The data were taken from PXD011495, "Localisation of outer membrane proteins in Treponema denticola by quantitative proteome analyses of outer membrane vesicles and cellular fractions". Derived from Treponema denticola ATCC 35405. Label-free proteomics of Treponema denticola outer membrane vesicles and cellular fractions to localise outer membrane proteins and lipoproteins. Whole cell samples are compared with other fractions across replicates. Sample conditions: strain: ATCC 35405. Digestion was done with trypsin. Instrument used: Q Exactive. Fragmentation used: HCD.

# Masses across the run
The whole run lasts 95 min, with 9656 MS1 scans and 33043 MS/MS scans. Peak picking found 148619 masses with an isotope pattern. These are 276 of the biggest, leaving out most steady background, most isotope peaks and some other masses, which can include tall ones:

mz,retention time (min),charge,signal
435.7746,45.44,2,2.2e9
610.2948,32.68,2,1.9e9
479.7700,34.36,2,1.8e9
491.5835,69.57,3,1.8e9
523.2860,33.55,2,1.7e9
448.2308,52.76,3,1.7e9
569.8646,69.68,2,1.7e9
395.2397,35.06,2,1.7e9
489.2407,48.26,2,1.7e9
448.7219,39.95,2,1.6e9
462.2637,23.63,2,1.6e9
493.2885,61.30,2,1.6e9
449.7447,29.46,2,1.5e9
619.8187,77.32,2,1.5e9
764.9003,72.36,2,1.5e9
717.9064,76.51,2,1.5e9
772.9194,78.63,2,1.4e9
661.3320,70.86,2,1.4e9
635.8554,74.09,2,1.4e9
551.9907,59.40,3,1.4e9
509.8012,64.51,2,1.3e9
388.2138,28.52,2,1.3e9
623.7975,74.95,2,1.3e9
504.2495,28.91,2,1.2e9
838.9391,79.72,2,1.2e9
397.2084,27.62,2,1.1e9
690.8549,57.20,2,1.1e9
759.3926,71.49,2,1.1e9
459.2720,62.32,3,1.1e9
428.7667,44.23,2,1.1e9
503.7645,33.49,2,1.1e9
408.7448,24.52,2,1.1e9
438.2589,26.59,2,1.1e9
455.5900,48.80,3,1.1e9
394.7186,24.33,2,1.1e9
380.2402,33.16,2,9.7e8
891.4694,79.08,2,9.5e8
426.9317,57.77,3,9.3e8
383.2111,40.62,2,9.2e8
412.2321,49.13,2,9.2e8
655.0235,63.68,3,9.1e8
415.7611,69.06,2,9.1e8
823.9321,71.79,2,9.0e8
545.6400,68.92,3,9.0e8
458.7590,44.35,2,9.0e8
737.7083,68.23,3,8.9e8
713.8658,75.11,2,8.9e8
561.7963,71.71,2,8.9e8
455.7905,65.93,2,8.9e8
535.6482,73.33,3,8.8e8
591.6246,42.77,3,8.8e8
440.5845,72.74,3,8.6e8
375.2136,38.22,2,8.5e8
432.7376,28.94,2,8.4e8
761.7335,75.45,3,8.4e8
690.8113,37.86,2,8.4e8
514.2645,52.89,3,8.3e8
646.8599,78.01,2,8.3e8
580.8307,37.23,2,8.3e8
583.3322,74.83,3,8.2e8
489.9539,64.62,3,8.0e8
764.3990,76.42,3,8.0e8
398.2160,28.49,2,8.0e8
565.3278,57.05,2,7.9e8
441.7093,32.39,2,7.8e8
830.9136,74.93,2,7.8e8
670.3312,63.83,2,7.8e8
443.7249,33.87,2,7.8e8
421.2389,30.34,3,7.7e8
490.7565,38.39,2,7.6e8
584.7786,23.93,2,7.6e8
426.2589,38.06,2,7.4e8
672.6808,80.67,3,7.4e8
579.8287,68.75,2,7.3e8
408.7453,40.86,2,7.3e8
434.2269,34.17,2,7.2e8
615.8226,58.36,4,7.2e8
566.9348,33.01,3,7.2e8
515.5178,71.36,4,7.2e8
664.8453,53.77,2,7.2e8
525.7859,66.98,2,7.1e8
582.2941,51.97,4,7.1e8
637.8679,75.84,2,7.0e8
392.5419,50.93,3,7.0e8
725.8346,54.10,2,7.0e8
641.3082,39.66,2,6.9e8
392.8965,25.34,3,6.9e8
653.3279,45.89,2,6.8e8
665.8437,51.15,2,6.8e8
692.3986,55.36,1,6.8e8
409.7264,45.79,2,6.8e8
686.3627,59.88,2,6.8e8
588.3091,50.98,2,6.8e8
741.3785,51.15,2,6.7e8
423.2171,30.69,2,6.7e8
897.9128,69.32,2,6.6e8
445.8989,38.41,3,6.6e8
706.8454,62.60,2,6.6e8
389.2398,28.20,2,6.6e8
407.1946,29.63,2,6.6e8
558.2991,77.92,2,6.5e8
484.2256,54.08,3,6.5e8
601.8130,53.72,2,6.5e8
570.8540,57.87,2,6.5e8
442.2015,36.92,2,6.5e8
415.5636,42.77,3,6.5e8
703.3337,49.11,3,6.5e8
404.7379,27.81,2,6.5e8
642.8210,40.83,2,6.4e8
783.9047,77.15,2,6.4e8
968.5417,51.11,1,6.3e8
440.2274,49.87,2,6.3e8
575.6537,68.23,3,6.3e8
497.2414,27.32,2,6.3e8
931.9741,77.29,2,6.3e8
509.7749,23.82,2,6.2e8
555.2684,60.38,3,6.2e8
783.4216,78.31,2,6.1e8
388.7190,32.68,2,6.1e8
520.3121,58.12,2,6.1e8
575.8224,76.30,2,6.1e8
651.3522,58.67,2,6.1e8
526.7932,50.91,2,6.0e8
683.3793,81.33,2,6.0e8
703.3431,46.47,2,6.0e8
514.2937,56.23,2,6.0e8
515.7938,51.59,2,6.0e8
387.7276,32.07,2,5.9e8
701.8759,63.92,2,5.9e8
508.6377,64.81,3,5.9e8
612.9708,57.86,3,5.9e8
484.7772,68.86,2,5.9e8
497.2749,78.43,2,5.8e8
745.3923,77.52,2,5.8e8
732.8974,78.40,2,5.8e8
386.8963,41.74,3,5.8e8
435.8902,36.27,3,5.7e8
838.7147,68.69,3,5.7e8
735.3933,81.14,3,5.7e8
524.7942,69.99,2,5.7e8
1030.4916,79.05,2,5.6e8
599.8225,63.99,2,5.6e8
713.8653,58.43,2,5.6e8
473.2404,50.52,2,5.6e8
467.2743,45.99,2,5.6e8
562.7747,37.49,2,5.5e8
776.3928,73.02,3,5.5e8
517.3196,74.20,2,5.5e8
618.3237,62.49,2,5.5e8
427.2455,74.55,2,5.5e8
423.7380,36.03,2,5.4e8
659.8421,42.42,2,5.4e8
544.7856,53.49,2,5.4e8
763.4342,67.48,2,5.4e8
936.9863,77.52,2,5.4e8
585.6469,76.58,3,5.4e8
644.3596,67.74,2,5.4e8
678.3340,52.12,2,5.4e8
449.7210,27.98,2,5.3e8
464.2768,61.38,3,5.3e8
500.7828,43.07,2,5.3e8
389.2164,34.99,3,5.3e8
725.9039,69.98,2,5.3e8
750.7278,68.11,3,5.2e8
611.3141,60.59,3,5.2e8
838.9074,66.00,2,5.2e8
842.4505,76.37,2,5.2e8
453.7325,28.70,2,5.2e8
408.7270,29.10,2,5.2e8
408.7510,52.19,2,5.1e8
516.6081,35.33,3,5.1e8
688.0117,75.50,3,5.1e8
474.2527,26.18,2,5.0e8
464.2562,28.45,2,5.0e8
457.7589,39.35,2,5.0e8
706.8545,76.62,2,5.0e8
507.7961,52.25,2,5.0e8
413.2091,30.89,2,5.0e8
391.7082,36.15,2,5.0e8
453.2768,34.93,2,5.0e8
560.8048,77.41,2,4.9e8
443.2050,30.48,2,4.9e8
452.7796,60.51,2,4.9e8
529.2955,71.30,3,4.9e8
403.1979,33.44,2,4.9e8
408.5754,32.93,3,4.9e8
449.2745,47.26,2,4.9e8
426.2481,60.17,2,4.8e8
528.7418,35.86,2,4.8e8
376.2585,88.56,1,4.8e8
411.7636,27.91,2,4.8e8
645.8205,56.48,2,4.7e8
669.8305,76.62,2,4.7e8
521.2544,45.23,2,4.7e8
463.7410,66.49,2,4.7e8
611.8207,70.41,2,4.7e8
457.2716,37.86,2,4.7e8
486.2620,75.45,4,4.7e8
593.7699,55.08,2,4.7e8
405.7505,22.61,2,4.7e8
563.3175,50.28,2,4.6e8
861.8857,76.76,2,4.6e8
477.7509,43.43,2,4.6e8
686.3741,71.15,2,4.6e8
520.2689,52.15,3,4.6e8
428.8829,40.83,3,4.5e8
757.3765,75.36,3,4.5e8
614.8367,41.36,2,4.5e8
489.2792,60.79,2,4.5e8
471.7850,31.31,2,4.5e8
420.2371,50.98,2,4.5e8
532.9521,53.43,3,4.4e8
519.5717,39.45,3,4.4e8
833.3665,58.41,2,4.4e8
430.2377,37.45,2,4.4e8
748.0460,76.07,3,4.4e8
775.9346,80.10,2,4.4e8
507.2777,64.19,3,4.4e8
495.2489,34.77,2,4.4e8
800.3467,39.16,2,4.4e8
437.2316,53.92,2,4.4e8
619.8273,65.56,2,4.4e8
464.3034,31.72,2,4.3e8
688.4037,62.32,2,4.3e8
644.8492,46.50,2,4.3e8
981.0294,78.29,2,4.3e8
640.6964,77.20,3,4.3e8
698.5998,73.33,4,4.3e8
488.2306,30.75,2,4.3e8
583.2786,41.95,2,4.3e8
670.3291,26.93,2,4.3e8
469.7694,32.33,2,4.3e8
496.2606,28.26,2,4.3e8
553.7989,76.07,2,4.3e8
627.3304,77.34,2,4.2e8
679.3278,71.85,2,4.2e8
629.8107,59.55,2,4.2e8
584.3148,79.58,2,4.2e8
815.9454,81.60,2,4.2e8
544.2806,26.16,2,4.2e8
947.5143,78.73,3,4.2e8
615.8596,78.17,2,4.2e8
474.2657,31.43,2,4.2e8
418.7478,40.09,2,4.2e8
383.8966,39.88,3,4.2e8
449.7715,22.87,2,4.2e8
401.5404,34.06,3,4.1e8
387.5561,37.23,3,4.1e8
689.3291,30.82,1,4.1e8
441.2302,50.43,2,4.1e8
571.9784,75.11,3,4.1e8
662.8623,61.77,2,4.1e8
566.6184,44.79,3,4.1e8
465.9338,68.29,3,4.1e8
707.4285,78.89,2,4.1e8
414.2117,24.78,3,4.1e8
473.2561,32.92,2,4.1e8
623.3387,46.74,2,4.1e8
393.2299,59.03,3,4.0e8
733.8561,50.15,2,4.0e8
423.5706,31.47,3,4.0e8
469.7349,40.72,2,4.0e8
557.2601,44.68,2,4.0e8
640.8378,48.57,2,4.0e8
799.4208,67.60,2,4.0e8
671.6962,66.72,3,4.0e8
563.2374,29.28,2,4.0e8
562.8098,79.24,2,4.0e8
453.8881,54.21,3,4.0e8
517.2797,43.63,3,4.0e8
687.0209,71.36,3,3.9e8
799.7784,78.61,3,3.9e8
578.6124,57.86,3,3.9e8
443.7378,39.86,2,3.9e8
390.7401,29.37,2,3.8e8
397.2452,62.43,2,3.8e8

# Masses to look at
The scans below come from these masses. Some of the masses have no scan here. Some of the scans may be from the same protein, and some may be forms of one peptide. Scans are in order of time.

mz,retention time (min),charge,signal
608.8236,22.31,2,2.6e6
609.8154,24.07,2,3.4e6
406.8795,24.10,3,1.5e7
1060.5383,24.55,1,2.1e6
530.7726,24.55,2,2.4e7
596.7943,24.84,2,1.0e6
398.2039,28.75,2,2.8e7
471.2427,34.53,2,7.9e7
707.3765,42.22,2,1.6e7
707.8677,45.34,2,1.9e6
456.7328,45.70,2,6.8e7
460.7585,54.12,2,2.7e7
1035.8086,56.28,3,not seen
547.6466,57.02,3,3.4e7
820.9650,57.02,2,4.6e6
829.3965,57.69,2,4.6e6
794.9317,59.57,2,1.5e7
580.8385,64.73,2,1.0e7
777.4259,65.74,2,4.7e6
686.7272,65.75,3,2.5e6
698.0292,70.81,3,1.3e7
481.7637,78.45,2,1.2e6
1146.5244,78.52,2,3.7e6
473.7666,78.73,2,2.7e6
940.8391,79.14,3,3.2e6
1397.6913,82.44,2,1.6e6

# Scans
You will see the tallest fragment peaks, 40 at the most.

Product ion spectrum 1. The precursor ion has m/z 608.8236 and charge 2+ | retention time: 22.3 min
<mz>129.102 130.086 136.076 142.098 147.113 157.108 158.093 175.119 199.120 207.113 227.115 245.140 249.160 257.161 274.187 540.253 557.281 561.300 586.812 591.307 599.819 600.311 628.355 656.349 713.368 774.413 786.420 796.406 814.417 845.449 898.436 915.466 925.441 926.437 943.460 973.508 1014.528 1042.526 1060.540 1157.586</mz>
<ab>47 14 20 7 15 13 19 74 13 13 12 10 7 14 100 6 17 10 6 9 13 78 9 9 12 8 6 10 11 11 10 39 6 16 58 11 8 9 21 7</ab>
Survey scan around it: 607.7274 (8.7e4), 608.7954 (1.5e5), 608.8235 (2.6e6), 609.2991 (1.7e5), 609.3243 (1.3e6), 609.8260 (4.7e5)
Peaks accounted for: 157.108 = y(1)-H2O; 158.093 = y(1)-NH3; 175.119 = y(1); 227.115 = b(2)-NH3; 257.161 = y(2)-NH3; 274.187 = y(2); 540.253 = b(5)-NH3; 557.281 = b(5); 561.300 = y(5); 599.819 = precursor-H2O^2; 600.311 = precursor-NH3^2; 628.355 = a(6); 656.349 = b(6); 713.368 = b(7); 774.413 = y(7); 786.420 = a(8); 796.406 = b(8)-H2O; 814.417 = b(8); 845.449 = y(8); 915.466 = a(9); 926.437 = b(9)-NH3; 943.460 = b(9); 973.508 = y(9); 1014.528 = a(10); 1042.526 = b(10); 1060.540 = y(10)
Suggested sequence: RSQANVGTEVR
Assignment confidence: confident, 99%
From: HTH cro/C1-type domain-containing protein (TDE_2608, Q73JG7)

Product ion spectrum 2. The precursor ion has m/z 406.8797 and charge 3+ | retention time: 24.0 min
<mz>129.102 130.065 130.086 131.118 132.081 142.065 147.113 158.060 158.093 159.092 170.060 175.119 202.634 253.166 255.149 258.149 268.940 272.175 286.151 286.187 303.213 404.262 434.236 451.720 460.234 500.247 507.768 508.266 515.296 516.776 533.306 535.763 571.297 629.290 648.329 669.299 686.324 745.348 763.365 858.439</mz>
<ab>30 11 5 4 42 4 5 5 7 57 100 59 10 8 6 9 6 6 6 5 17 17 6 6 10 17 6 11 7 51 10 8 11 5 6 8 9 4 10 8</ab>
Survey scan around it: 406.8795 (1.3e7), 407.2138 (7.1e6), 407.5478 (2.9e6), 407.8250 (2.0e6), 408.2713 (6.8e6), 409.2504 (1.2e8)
Peaks accounted for: 158.093 = y(1)-NH3; 159.092 = W immonium; 175.119 = y(1); 202.634 = y(3)^2; 258.149 = y(4)-H2O^2; 272.175 = a(2); 286.151 = b(4)^2; 286.187 = y(2)-NH3; 303.213 = y(2); 404.262 = y(3); 451.720 = y(7)-NH3^2; 460.234 = y(7)^2; 500.247 = internal IRDD; 507.768 = y(8)-H2O^2; 508.266 = y(8)-NH3^2; 515.296 = y(4)-H2O; 516.776 = y(8)^2; 533.306 = y(4); 571.297 = b(4); 648.329 = y(5); 669.299 = b(5)-NH3; 686.324 = b(5); 745.348 = y(6)-H2O; 763.365 = y(6)
Suggested sequence: WIRDDETKR
Assignment confidence: confident, 99%
From: HTH cro/C1-type domain-containing protein (TDE_2608, Q73JG7)

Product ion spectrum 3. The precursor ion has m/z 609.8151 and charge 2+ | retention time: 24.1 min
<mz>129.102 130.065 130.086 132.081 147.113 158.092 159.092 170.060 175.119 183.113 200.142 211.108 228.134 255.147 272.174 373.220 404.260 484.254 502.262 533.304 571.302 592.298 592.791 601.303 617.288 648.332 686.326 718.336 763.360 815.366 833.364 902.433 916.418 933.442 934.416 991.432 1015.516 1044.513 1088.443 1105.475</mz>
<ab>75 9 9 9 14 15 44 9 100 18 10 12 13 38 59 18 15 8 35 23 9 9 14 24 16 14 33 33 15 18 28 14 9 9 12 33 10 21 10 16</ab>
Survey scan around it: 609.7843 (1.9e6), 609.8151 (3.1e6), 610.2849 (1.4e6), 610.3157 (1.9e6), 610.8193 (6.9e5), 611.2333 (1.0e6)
The same neutral mass as scan 2, at another charge and at about the same time. The peaks in common include scan 2's b(4), b(5), y(1), y(3), y(4), y(5) and y(6).
Peaks accounted for: 158.092 = y(1)-NH3; 159.092 = W immonium; 175.119 = y(1); 272.174 = a(2); 404.260 = y(3); 533.304 = y(4); 571.302 = b(4); 601.303 = precursor-NH3^2; 648.332 = y(5); 686.326 = b(5); 763.360 = y(6); 815.366 = b(6); 902.433 = y(7)-NH3; 916.418 = b(7); 1015.516 = y(8)-NH3; 1044.513 = b(8)
Suggested sequence: WIRDDETKR
Assignment confidence: confident, 99%
From: HTH cro/C1-type domain-containing protein (TDE_2608, Q73JG7)

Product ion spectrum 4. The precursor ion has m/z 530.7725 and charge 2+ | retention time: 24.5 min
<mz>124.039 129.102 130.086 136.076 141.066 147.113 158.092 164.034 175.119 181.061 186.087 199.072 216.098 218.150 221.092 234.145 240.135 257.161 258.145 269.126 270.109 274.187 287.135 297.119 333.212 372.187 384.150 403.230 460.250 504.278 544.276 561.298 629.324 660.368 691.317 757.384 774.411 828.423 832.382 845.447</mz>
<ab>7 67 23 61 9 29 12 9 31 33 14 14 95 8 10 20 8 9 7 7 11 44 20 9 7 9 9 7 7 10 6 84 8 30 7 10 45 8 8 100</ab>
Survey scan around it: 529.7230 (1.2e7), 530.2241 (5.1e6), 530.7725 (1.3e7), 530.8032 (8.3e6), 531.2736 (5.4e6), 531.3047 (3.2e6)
Compared with scan 1, this peptide measures about 156.10 Da lighter. Shared peaks include that scan's y(1), y(2), y(5), y(7) and y(8).
Peaks accounted for: 158.092 = y(1)-NH3; 175.119 = y(1); 186.087 = internal AN; 199.072 = b(2)-NH3; 216.098 = b(2); 240.135 = internal VGT-H2O; 257.161 = y(2)-NH3; 258.145 = internal VGT; 269.126 = b(3)-H2O; 270.109 = b(3)-NH3; 274.187 = y(2); 287.135 = b(3); 372.187 = internal NVGT; 384.150 = b(4)-NH3; 403.230 = y(3); 504.278 = y(4); 544.276 = y(5)-NH3; 561.298 = y(5); 660.368 = y(6); 757.384 = y(7)-NH3; 774.411 = y(7); 828.423 = y(8)-NH3; 845.447 = y(8)
Suggested sequence: SQANVGTEVR
Assignment confidence: confident, 99%
From: HTH cro/C1-type domain-containing protein (TDE_2608, Q73JG7)

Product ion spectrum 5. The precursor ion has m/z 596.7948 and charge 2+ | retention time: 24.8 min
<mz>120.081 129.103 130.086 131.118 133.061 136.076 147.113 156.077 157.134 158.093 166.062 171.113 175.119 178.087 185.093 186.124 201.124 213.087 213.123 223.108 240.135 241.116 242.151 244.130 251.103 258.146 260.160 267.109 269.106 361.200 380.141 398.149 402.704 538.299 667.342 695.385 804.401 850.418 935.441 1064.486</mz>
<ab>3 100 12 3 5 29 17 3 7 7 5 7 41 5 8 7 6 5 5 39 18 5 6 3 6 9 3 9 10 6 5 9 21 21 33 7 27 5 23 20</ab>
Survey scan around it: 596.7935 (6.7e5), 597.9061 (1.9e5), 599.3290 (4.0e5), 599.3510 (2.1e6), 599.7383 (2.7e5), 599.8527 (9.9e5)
Peaks accounted for: 136.076 = Y immonium; 158.093 = y(1)-NH3; 175.119 = y(1); 223.108 = internal SY-CO; 240.135 = b(2)-H2O; 241.116 = b(2)-NH3; 251.103 = internal SY; 258.146 = b(2); 267.109 = internal HE; 269.106 = internal MH; 380.141 = internal EMH-H2O; 398.149 = internal EMH; 402.704 = y(6)^2; 538.299 = y(4); 667.342 = y(5); 804.401 = y(6); 935.441 = y(7); 1064.486 = y(8)
Suggested sequence: KEMHESYIR
Assignment confidence: confident, 99%
From: Aminotransferase, DegT/DnrJ/EryC1/StrS family (TDE_1590, Q73MB9)

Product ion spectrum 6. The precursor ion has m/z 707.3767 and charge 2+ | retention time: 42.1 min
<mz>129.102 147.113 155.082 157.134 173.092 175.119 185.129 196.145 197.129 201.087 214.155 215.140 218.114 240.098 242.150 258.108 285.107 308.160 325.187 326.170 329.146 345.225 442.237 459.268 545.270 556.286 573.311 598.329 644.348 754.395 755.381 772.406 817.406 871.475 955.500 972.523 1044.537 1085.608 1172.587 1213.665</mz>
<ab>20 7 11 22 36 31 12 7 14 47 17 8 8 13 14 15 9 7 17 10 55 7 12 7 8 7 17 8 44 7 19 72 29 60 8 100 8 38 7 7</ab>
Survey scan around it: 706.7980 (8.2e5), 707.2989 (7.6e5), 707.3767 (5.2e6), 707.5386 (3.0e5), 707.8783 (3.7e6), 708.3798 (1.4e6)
Peaks accounted for: 173.092 = a(2); 175.119 = y(1); 197.129 = internal LT-H2O; 201.087 = b(2); 214.155 = internal QL-CO; 215.140 = internal LT; 240.098 = internal EQ-H2O; 242.150 = internal QL; 258.108 = internal EQ; 329.146 = b(3); 345.225 = y(3); 459.268 = y(4); 556.286 = y(5)-NH3; 573.311 = y(5); 598.329 = y(11)-H2O^2; 644.348 = y(6); 755.381 = y(7)-NH3; 772.406 = y(7); 871.475 = y(8); 972.523 = y(9); 1085.608 = y(10); 1213.665 = y(11)
Suggested sequence: AEQLTVQANNGLR
Assignment confidence: confident, 99%
From: HTH cro/C1-type domain-containing protein (TDE_2608, Q73JG7)

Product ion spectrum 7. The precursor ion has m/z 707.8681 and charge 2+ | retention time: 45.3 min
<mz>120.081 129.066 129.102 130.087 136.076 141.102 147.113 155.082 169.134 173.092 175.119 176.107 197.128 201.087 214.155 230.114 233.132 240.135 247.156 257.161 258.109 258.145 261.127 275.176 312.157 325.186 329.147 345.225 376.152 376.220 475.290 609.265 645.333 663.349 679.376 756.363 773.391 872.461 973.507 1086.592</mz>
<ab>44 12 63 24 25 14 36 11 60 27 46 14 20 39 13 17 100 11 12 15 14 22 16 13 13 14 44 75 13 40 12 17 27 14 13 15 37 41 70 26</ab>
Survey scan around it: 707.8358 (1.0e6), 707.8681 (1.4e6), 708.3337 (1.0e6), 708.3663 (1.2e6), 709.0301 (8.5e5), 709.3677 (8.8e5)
Compared with scan 6, this peptide measures about 0.98 Da heavier. The peaks in common include that scan's b(2), b(3), y(1) and y(3). Moved by the same mass: scan 6's y(6) to 645.333, y(7) to 773.391, y(8) to 872.461, y(9) to 973.507, y(10) to 1086.592.
Peaks accounted for: 173.092 = a(2); 175.119 = y(1); 201.087 = b(2); 230.114 = internal EQ-CO; 258.109 = internal EQ; 329.147 = b(3); 345.225 = y(3); 645.333 = y(6); 663.349 = y(12)-H2O^2; 756.363 = y(7)-NH3; 773.391 = y(7); 872.461 = y(8); 973.507 = y(9); 1086.592 = y(10)
Suggested sequence: AEQLTVQANN(+0.98)GLR
Assignment confidence: fairly confident, 95%
From: HTH cro/C1-type domain-containing protein (TDE_2608, Q73JG7)

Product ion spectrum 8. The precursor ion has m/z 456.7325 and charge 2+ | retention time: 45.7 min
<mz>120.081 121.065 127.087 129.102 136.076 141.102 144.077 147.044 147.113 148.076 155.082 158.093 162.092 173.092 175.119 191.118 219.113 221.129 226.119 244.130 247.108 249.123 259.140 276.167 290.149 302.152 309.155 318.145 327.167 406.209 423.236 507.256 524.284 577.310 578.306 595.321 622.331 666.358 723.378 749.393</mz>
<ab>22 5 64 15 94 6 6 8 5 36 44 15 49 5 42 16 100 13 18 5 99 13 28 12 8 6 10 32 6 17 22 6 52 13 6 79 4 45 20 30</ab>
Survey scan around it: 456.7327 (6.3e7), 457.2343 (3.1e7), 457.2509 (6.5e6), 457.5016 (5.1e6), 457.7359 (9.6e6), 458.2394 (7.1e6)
Peaks accounted for: -
Suggested sequence: no peptide assigned

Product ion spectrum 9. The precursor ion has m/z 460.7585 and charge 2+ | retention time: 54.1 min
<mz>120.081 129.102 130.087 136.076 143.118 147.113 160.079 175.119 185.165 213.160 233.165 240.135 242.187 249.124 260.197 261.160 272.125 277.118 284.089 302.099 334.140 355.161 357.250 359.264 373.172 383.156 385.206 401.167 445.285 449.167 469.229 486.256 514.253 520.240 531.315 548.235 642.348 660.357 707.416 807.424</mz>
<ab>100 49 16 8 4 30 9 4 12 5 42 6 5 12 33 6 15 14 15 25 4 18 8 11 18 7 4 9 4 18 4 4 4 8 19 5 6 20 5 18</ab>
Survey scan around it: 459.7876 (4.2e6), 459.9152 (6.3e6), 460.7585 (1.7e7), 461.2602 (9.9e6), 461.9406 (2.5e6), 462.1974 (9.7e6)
Peaks accounted for: 120.081 = F immonium; 129.102 = y(1)-H2O; 130.087 = y(1)-NH3; 147.113 = y(1); 185.165 = internal VL-CO; 213.160 = internal VL; 233.165 = a(2); 242.187 = y(2)-H2O; 249.124 = internal FE-CO; 260.197 = y(2); 261.160 = b(2); 272.125 = internal GDV; 277.118 = internal FE; 284.089 = internal EGD-H2O; 302.099 = internal EGD; 334.140 = internal FEG; 359.264 = y(3); 385.206 = internal GDVL; 401.167 = internal EGDV; 449.167 = internal FEGD; 531.315 = y(5); 642.348 = y(6)-H2O; 660.357 = y(6); 807.424 = y(7)
Suggested sequence: IFEGDVLK
Assignment confidence: confident, 99%
From: HTH cro/C1-type domain-containing protein (TDE_2608, Q73JG7)

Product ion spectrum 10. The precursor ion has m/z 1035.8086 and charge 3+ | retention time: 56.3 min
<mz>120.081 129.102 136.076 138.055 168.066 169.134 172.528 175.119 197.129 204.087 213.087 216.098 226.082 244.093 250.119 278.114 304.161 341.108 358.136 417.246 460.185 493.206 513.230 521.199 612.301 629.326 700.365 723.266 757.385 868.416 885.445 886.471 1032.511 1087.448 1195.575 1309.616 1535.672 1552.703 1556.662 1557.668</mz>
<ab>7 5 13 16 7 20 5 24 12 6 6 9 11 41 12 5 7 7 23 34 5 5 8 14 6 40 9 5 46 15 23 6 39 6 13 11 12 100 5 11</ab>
Peaks accounted for: -
Suggested sequence: no reliable match

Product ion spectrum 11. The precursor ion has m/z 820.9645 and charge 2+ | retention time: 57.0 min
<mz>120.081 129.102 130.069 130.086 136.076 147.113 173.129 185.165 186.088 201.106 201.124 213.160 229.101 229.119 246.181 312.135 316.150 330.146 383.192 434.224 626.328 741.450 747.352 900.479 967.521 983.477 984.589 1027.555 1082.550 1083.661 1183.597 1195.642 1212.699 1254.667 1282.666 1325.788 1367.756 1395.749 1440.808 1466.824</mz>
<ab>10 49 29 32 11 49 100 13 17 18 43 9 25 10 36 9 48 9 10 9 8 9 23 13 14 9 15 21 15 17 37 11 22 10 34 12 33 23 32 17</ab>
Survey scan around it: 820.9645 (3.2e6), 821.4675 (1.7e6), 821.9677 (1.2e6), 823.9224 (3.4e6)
Peaks accounted for: 129.102 = y(1)-H2O; 130.086 = y(1)-NH3; 147.113 = y(1); 173.129 = a(2); 185.165 = internal VI-CO; 201.124 = b(2); 213.160 = internal VI; 229.119 = internal DL; 246.181 = y(2); 316.150 = b(3); 383.192 = internal PGEV; 741.450 = y(7); 900.479 = b(8); 984.589 = y(9); 1083.661 = y(10); 1183.597 = b(11); 1212.699 = y(11); 1254.667 = a(12); 1282.666 = b(12); 1325.788 = y(12); 1367.756 = a(13); 1395.749 = b(13); 1440.808 = y(13)
Suggested sequence: TVDLEVSRPGEVIVK
Assignment confidence: confident, 99%
From: HTH cro/C1-type domain-containing protein (TDE_2608, Q73JG7)

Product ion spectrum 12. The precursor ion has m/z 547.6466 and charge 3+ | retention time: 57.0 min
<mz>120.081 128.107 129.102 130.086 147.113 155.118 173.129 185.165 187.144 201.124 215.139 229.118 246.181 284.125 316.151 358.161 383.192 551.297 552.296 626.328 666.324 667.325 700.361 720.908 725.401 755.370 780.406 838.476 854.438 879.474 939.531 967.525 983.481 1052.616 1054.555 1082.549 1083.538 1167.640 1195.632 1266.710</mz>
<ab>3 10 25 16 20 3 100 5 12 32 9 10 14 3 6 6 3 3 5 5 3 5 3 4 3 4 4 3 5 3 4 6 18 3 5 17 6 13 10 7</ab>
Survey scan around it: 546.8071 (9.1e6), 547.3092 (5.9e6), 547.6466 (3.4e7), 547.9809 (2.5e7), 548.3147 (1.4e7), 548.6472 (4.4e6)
Same neutral mass as scan 11, at another charge and at about the same time. Shared peaks include that scan's b(2), b(3), y(1) and y(2).
Peaks accounted for: 129.102 = y(1)-H2O; 130.086 = y(1)-NH3; 147.113 = y(1); 173.129 = a(2); 201.124 = b(2); 229.118 = internal DL; 246.181 = y(2); 284.125 = internal PGE; 316.151 = b(3); 358.161 = internal DLE; 383.192 = internal PGEV; 720.908 = y(13)^2; 1054.555 = b(10)
Suggested sequence: TVDLEVSRPGEVIVK
Assignment confidence: fairly confident, 90%
From: HTH cro/C1-type domain-containing protein (TDE_2608, Q73JG7)

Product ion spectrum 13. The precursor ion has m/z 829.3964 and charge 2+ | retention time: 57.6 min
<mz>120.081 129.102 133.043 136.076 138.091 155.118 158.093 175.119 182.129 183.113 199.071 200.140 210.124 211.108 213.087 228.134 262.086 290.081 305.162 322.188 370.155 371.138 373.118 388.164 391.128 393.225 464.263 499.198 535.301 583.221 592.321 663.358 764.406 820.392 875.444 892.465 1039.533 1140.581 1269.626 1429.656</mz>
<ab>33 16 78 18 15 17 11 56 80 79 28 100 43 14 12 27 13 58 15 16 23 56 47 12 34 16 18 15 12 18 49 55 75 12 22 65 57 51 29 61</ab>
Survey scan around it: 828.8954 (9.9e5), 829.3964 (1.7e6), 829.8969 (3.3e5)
Peaks accounted for: 120.081 = F immonium; 133.043 = C(cam) immonium; 158.093 = y(1)-NH3; 175.119 = y(1); 200.140 = a(2); 210.124 = b(2)-H2O; 211.108 = b(2)-NH3; 228.134 = b(2); 262.086 = internal C(+57.02)E-CO; 290.081 = internal C(+57.02)E; 305.162 = y(2)-NH3; 322.188 = y(2); 370.155 = b(3)-H2O; 371.138 = b(3)-NH3; 373.118 = internal C(+57.02)ET-H2O; 388.164 = b(3); 391.128 = internal C(+57.02)ET; 393.225 = y(3); 464.263 = y(4); 499.198 = b(4)-H2O; 535.301 = y(5); 592.321 = y(6); 663.358 = y(7); 764.406 = y(8); 875.444 = y(9)-NH3; 892.465 = y(9); 1039.533 = y(10); 1140.581 = y(11); 1269.626 = y(12); 1429.656 = y(13)
Suggested sequence: QVC(+57.02)ETFQTAGAAAFR via the M+1 peak
Assignment confidence: confident, 99%
From: Aminotransferase, DegT/DnrJ/EryC1/StrS family (TDE_1590, Q73MB9)

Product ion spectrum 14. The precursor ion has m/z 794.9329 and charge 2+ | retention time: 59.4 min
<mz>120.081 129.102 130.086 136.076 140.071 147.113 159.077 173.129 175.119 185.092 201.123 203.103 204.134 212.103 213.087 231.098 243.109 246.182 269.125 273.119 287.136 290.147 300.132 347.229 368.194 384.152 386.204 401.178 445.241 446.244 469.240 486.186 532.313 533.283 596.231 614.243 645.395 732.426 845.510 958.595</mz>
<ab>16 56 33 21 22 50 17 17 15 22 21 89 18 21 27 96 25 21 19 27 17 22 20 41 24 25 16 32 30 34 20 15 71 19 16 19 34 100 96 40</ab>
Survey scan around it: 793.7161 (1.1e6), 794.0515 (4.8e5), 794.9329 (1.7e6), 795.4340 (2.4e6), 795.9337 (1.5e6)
Peaks accounted for: 129.102 = y(1)-H2O; 130.086 = y(1)-NH3; 147.113 = y(1); 159.077 = internal TG; 173.129 = internal IS-CO; 201.123 = internal IS; 203.103 = a(2); 213.087 = b(2)-H2O; 231.098 = b(2); 243.109 = internal NQ; 246.182 = y(2); 269.125 = internal GQT-H2O; 273.119 = internal TGN; 287.136 = internal GQT; 300.132 = internal GNQ; 347.229 = y(3); 386.204 = internal SLGQ; 401.178 = internal TGNQ; 486.186 = b(5)-NH3; 532.313 = y(5); 614.243 = b(6)-NH3; 645.395 = y(6); 732.426 = y(7); 845.510 = y(8); 958.595 = y(9)
Suggested sequence: TETGNQIISLGQTVK
Assignment confidence: confident, 99%
From: HTH cro/C1-type domain-containing protein (TDE_2608, Q73JG7)

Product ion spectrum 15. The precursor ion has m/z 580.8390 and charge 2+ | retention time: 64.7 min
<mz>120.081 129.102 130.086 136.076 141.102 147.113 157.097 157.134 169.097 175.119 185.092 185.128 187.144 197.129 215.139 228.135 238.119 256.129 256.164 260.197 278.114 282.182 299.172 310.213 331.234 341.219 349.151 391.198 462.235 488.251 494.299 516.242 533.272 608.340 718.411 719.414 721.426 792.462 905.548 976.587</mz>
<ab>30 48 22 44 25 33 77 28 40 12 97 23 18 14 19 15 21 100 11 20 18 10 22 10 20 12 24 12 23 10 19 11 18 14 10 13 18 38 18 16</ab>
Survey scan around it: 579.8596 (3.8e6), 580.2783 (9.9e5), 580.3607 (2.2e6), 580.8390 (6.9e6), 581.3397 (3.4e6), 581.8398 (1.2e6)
Peaks accounted for: 129.102 = y(1)-H2O; 130.086 = y(1)-NH3; 136.076 = Y immonium; 141.102 = internal PA-CO; 147.113 = y(1); 157.097 = a(2); 157.134 = internal AI-CO; 169.097 = internal PA; 185.092 = b(2); 185.128 = internal AI; 228.135 = a(3); 238.119 = b(3)-H2O; 256.129 = b(3); 256.164 = internal AIA; 260.197 = y(2); 278.114 = internal NY; 282.182 = internal PAI; 299.172 = internal ALN; 331.234 = y(3); 349.151 = internal NYA; 391.198 = internal LNY; 462.235 = internal ALNY; 494.299 = y(4); 608.340 = y(5); 721.426 = y(6); 792.462 = y(7); 905.548 = y(8); 976.587 = y(9)
Suggested sequence: SPAIALNYALK
Assignment confidence: confident, 99%
From: Aminotransferase, DegT/DnrJ/EryC1/StrS family (TDE_1590, Q73MB9)

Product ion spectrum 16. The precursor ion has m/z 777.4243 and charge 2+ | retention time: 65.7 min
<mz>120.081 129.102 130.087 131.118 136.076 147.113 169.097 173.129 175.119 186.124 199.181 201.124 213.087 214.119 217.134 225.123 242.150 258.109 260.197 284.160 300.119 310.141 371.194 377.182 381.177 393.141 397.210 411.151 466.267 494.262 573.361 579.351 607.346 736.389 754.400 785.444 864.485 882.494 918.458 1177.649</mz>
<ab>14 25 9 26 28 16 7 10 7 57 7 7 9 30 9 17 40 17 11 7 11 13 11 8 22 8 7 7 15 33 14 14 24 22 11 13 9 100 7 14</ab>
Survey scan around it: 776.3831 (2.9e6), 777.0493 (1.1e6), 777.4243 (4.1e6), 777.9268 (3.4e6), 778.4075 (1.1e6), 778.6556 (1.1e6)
Peaks accounted for: 129.102 = y(1)-H2O; 130.087 = y(1)-NH3; 147.113 = y(1); 225.123 = b(2)-NH3; 242.150 = b(2); 310.141 = internal PPD; 371.194 = b(3); 381.177 = internal PPDA; 397.210 = internal PDAL; 494.262 = internal PPDAL; 573.361 = y(5); 607.346 = internal PPDALL; 785.444 = y(7); 864.485 = y(8)-H2O; 882.494 = y(8)
Suggested sequence: IQETSLPPDALLEK
Assignment confidence: fairly confident, 90%
From: HTH cro/C1-type domain-containing protein (TDE_2608, Q73JG7)

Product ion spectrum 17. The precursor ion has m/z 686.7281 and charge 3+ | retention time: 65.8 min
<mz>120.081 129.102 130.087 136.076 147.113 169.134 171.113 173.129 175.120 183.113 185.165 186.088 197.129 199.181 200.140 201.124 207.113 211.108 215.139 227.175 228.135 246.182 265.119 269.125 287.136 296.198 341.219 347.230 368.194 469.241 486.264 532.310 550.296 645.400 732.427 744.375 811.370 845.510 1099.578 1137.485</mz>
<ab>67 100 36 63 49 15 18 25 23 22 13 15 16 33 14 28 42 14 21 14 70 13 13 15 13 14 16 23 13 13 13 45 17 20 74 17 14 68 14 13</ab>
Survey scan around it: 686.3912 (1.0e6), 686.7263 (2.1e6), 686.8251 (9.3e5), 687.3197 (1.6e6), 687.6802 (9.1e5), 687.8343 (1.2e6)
Peaks accounted for: 129.102 = y(1)-H2O; 130.087 = y(1)-NH3; 147.113 = y(1); 171.113 = internal LG; 173.129 = internal IS-CO; 183.113 = internal IS-H2O; 186.088 = internal GQ; 199.181 = internal II-CO; 200.140 = a(2); 201.124 = internal IS; 211.108 = b(2)-NH3; 227.175 = internal II; 228.135 = b(2); 246.182 = y(2); 269.125 = internal GQT-H2O; 287.136 = internal GQT; 341.219 = b(3); 347.230 = y(3); 486.264 = b(9)^2; 532.310 = y(5); 550.296 = b(10)^2; 645.400 = y(6); 732.427 = y(7); 845.510 = y(8); 1099.578 = b(10)
Suggested sequence: LNLKTETGNQIISLGQTVK via the M+1 peak
Assignment confidence: confident, 99%
From: HTH cro/C1-type domain-containing protein (TDE_2608, Q73JG7)

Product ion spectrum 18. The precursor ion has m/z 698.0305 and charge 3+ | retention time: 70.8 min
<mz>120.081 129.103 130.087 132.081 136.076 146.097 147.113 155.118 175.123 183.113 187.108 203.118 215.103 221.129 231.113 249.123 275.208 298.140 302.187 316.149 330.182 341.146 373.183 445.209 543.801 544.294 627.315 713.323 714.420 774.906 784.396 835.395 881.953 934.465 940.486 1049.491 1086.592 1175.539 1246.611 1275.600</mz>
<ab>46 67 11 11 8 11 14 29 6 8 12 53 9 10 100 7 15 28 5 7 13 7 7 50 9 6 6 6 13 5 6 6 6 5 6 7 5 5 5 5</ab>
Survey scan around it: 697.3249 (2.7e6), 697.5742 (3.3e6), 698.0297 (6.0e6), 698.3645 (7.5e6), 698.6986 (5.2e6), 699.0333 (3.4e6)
Peaks accounted for: -
Suggested sequence: no reliable match

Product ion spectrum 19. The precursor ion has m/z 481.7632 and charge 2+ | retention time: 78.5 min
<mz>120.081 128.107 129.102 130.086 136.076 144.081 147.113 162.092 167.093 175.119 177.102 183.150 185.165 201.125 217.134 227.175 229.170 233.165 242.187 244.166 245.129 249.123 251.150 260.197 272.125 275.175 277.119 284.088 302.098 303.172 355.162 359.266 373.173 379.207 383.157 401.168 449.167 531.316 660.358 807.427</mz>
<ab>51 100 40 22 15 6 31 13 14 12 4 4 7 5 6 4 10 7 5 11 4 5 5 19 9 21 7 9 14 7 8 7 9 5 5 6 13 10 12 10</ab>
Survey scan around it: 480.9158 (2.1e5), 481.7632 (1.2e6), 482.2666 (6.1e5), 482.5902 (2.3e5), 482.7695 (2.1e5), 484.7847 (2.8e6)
Relative to scan 9, this peptide measures about 42.01 Da heavier. Shared peaks include scan 9's y(1), y(2), y(3), y(5), y(6) and y(7). Shifted by that mass: scan 9's b(2) to 303.172.
Peaks accounted for: 120.081 = F immonium; 128.107 = a(1); 129.102 = y(1)-H2O; 130.086 = y(1)-NH3; 147.113 = y(1); 242.187 = y(2)-H2O; 249.123 = internal FE-CO; 260.197 = y(2); 272.125 = internal GDV; 275.175 = a(2); 277.119 = internal FE; 284.088 = internal EGD-H2O; 302.098 = internal EGD; 303.172 = b(2); 359.266 = y(3); 401.168 = internal EGDV; 449.167 = internal FEGD; 531.316 = y(5); 660.358 = y(6); 807.427 = y(7)
Suggested sequence: (+42.01)-IFEGDVLK
Assignment confidence: fairly confident, 90%
From: HTH cro/C1-type domain-containing protein (TDE_2608, Q73JG7)

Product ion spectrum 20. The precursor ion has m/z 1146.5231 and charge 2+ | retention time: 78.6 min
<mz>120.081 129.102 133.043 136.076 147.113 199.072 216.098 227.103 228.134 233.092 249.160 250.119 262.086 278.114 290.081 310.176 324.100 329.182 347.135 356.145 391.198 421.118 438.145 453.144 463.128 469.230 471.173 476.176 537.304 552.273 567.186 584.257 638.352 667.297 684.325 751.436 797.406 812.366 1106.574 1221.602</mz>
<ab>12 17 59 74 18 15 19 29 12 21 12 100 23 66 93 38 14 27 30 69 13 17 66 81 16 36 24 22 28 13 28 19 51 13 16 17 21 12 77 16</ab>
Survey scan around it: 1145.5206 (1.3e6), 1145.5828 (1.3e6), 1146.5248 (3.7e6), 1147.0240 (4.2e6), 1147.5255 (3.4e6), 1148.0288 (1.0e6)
Peaks accounted for: 129.102 = y(1)-H2O; 133.043 = C(cam) immonium; 136.076 = Y immonium; 147.113 = y(1); 216.098 = internal TN; 227.103 = internal PE; 228.134 = internal NL; 250.119 = a(2); 262.086 = internal C(+57.02)E-CO; 278.114 = b(2); 290.081 = internal C(+57.02)E; 310.176 = y(2); 324.100 = internal YC(+57.02); 329.182 = internal ITN; 356.145 = internal PEE; 391.198 = internal NLY; 421.118 = b(3)-NH3; 438.145 = b(3); 453.144 = internal YC(+57.02)E; 469.230 = internal PEEI; 471.173 = internal DPEE; 537.304 = y(4); 567.186 = b(4); 638.352 = y(5); 684.325 = internal PEEITN; 751.436 = y(6); 1106.574 = y(9); 1221.602 = y(10)
Suggested sequence: NYC(+57.02)EYLDLDPEEITNLYK
Assignment confidence: confident, 99%
From: HTH cro/C1-type domain-containing protein (TDE_2608, Q73JG7)

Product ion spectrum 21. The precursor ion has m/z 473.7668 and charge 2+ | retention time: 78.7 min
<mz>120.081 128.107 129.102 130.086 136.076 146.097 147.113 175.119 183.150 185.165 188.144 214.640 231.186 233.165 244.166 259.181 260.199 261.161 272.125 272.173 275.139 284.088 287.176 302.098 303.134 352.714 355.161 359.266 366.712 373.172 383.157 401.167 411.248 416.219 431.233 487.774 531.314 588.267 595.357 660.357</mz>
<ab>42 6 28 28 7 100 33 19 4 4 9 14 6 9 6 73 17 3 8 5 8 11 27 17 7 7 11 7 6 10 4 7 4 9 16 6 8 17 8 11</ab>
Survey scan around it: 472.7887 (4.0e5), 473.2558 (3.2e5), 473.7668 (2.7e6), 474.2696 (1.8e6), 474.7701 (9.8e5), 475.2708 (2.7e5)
Relative to scan 9, the neutral mass is about 26.02 Da heavier. Shared peaks include that scan's y(1), y(2), y(3), y(5) and y(6). Shifted by that mass: that scan's b(2) to 287.176.
Peaks accounted for: 120.081 = F immonium; 129.102 = y(1)-H2O; 130.086 = y(1)-NH3; 147.113 = y(1); 259.181 = a(2); 260.199 = y(2); 272.125 = internal GDV; 284.088 = internal EGD-H2O; 287.176 = b(2); 302.098 = internal EGD; 359.266 = y(3); 401.167 = internal EGDV; 416.219 = b(3); 531.314 = y(5); 588.267 = b(5); 660.357 = y(6)
Suggested sequence: (+26.02)-IFEGDVLK
Assignment confidence: fairly confident, 90%
From: HTH cro/C1-type domain-containing protein (TDE_2608, Q73JG7)

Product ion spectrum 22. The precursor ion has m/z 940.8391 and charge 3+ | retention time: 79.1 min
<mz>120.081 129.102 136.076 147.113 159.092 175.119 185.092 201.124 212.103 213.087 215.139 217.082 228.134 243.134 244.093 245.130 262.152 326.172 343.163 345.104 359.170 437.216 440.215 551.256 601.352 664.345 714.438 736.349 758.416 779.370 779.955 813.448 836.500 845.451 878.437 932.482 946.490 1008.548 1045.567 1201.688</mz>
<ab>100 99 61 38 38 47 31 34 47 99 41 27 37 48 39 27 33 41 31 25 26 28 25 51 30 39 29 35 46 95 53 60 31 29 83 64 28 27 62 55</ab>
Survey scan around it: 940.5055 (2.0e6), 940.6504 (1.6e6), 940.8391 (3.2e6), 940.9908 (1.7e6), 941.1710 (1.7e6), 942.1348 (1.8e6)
Peaks accounted for: 120.081 = F immonium; 129.102 = y(1)-H2O; 136.076 = Y immonium; 147.113 = y(1); 736.349 = b(6); 946.490 = b(8)
Suggested sequence: KLYDESPLTDQLPDINASLAFVQLK via the M+2 peak
Assignment confidence: tentative, 45%
Other possibilities: NPDLYNIERIGSDIALFIQEKVGSK via the M+1 peak, doubtful, 15%
The evidence is split between these peptides.
From: Aminotransferase, DegT/DnrJ/EryC1/StrS family (TDE_1590, Q73MB9), if the peptide is right

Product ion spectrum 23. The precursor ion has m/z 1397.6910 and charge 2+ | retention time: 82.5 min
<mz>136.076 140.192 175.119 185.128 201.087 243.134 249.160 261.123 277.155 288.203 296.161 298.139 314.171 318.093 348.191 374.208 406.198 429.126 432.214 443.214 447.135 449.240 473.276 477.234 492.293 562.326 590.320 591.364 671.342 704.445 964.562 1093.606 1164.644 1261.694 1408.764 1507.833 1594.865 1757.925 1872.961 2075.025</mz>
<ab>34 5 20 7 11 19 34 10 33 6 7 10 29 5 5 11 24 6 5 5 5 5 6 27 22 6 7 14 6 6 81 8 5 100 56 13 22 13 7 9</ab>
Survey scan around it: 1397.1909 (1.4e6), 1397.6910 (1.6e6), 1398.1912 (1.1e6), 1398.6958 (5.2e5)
Peaks accounted for: 136.076 = Y immonium; 175.119 = y(1); 185.128 = internal AL; 201.087 = internal EA; 243.134 = internal LE; 249.160 = a(2); 261.123 = internal PY; 277.155 = b(2); 288.203 = y(2); 296.161 = internal LEA-H2O; 298.139 = internal PAE; 314.171 = internal LEA; 318.093 = internal SDD; 374.208 = internal PYI; 406.198 = b(3); 443.214 = internal EALE; 447.135 = internal ESDD; 449.240 = a(4); 473.276 = internal PYIV; 477.234 = b(4); 492.293 = y(4); 562.326 = a(5); 590.320 = b(5); 591.364 = y(5); 671.342 = internal PAEPYI; 704.445 = y(6); 964.562 = y(8); 1093.606 = y(9); 1164.644 = y(10); 1261.694 = y(11); 1408.764 = y(12); 1507.833 = y(13); 1594.865 = y(14); 1757.925 = y(15); 1872.961 = y(16); 2075.025 = y(18)
Suggested sequence: YLEALESDDYSVFPAEPYIVGFLR via the M+1 peak
Assignment confidence: confident, 99%
From: HTH cro/C1-type domain-containing protein (TDE_2608, Q73JG7)

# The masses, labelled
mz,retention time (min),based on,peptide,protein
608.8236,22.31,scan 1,RSQANVGTEVR,HTH cro/C1-type domain-containing protein (Q73JG7)
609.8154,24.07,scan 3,WIRDDETKR,HTH cro/C1-type domain-containing protein (Q73JG7)
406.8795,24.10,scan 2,WIRDDETKR,HTH cro/C1-type domain-containing protein (Q73JG7)
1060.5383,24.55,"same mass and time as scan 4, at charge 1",SQANVGTEVR,HTH cro/C1-type domain-containing protein (Q73JG7)
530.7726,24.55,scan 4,SQANVGTEVR,HTH cro/C1-type domain-containing protein (Q73JG7)
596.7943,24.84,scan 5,KEMHESYIR,"Aminotransferase, DegT/DnrJ/EryC1/StrS family (Q73MB9)"
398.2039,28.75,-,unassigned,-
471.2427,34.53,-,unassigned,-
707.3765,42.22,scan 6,AEQLTVQANNGLR,HTH cro/C1-type domain-containing protein (Q73JG7)
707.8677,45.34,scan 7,AEQLTVQANN(+0.98)GLR,HTH cro/C1-type domain-containing protein (Q73JG7)
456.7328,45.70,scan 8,unassigned,-
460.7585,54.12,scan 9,IFEGDVLK,HTH cro/C1-type domain-containing protein (Q73JG7)
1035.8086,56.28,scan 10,unassigned,-
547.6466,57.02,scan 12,TVDLEVSRPGEVIVK,HTH cro/C1-type domain-containing protein (Q73JG7)
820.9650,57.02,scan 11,TVDLEVSRPGEVIVK,HTH cro/C1-type domain-containing protein (Q73JG7)
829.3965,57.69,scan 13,QVC(+57.02)ETFQTAGAAAFR via the M+1 peak,"Aminotransferase, DegT/DnrJ/EryC1/StrS family (Q73MB9)"
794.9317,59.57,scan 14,TETGNQIISLGQTVK,HTH cro/C1-type domain-containing protein (Q73JG7)
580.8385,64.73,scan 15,SPAIALNYALK,"Aminotransferase, DegT/DnrJ/EryC1/StrS family (Q73MB9)"
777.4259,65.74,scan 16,IQETSLPPDALLEK,HTH cro/C1-type domain-containing protein (Q73JG7)
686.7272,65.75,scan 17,LNLKTETGNQIISLGQTVK via the M+1 peak,HTH cro/C1-type domain-containing protein (Q73JG7)
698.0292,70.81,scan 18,unassigned,-
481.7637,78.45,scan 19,(+42.01)-IFEGDVLK,HTH cro/C1-type domain-containing protein (Q73JG7)
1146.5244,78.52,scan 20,NYC(+57.02)EYLDLDPEEITNLYK,HTH cro/C1-type domain-containing protein (Q73JG7)
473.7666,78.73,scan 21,(+26.02)-IFEGDVLK,HTH cro/C1-type domain-containing protein (Q73JG7)
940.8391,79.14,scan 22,KLYDESPLTDQLPDINASLAFVQLK via the M+2 peak (only a guess),"Aminotransferase, DegT/DnrJ/EryC1/StrS family (Q73MB9), if the peptide is right"
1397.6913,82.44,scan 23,YLEALESDDYSVFPAEPYIVGFLR via the M+1 peak,HTH cro/C1-type domain-containing protein (Q73JG7)

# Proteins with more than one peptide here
- Scans 1, 2, 3, 4, 6, 7, 9, 11, 12, 14, 16, 17, 19, 20, 21 and 23: 11 peptides of HTH cro/C1-type domain-containing protein (TDE_2608, Q73JG7). These scans cover residues 32-73, 77-90, 131-141, 160-167, 186-204, 306-318, 337-351 and 355-363 of its 372 residues.
- Scans 5, 13 and 15: 3 peptides of Aminotransferase, DegT/DnrJ/EryC1/StrS family (TDE_1590, Q73MB9). These scans cover residues 39-64 and 234-242 of its 341 residues. Scan 22 may belong here too.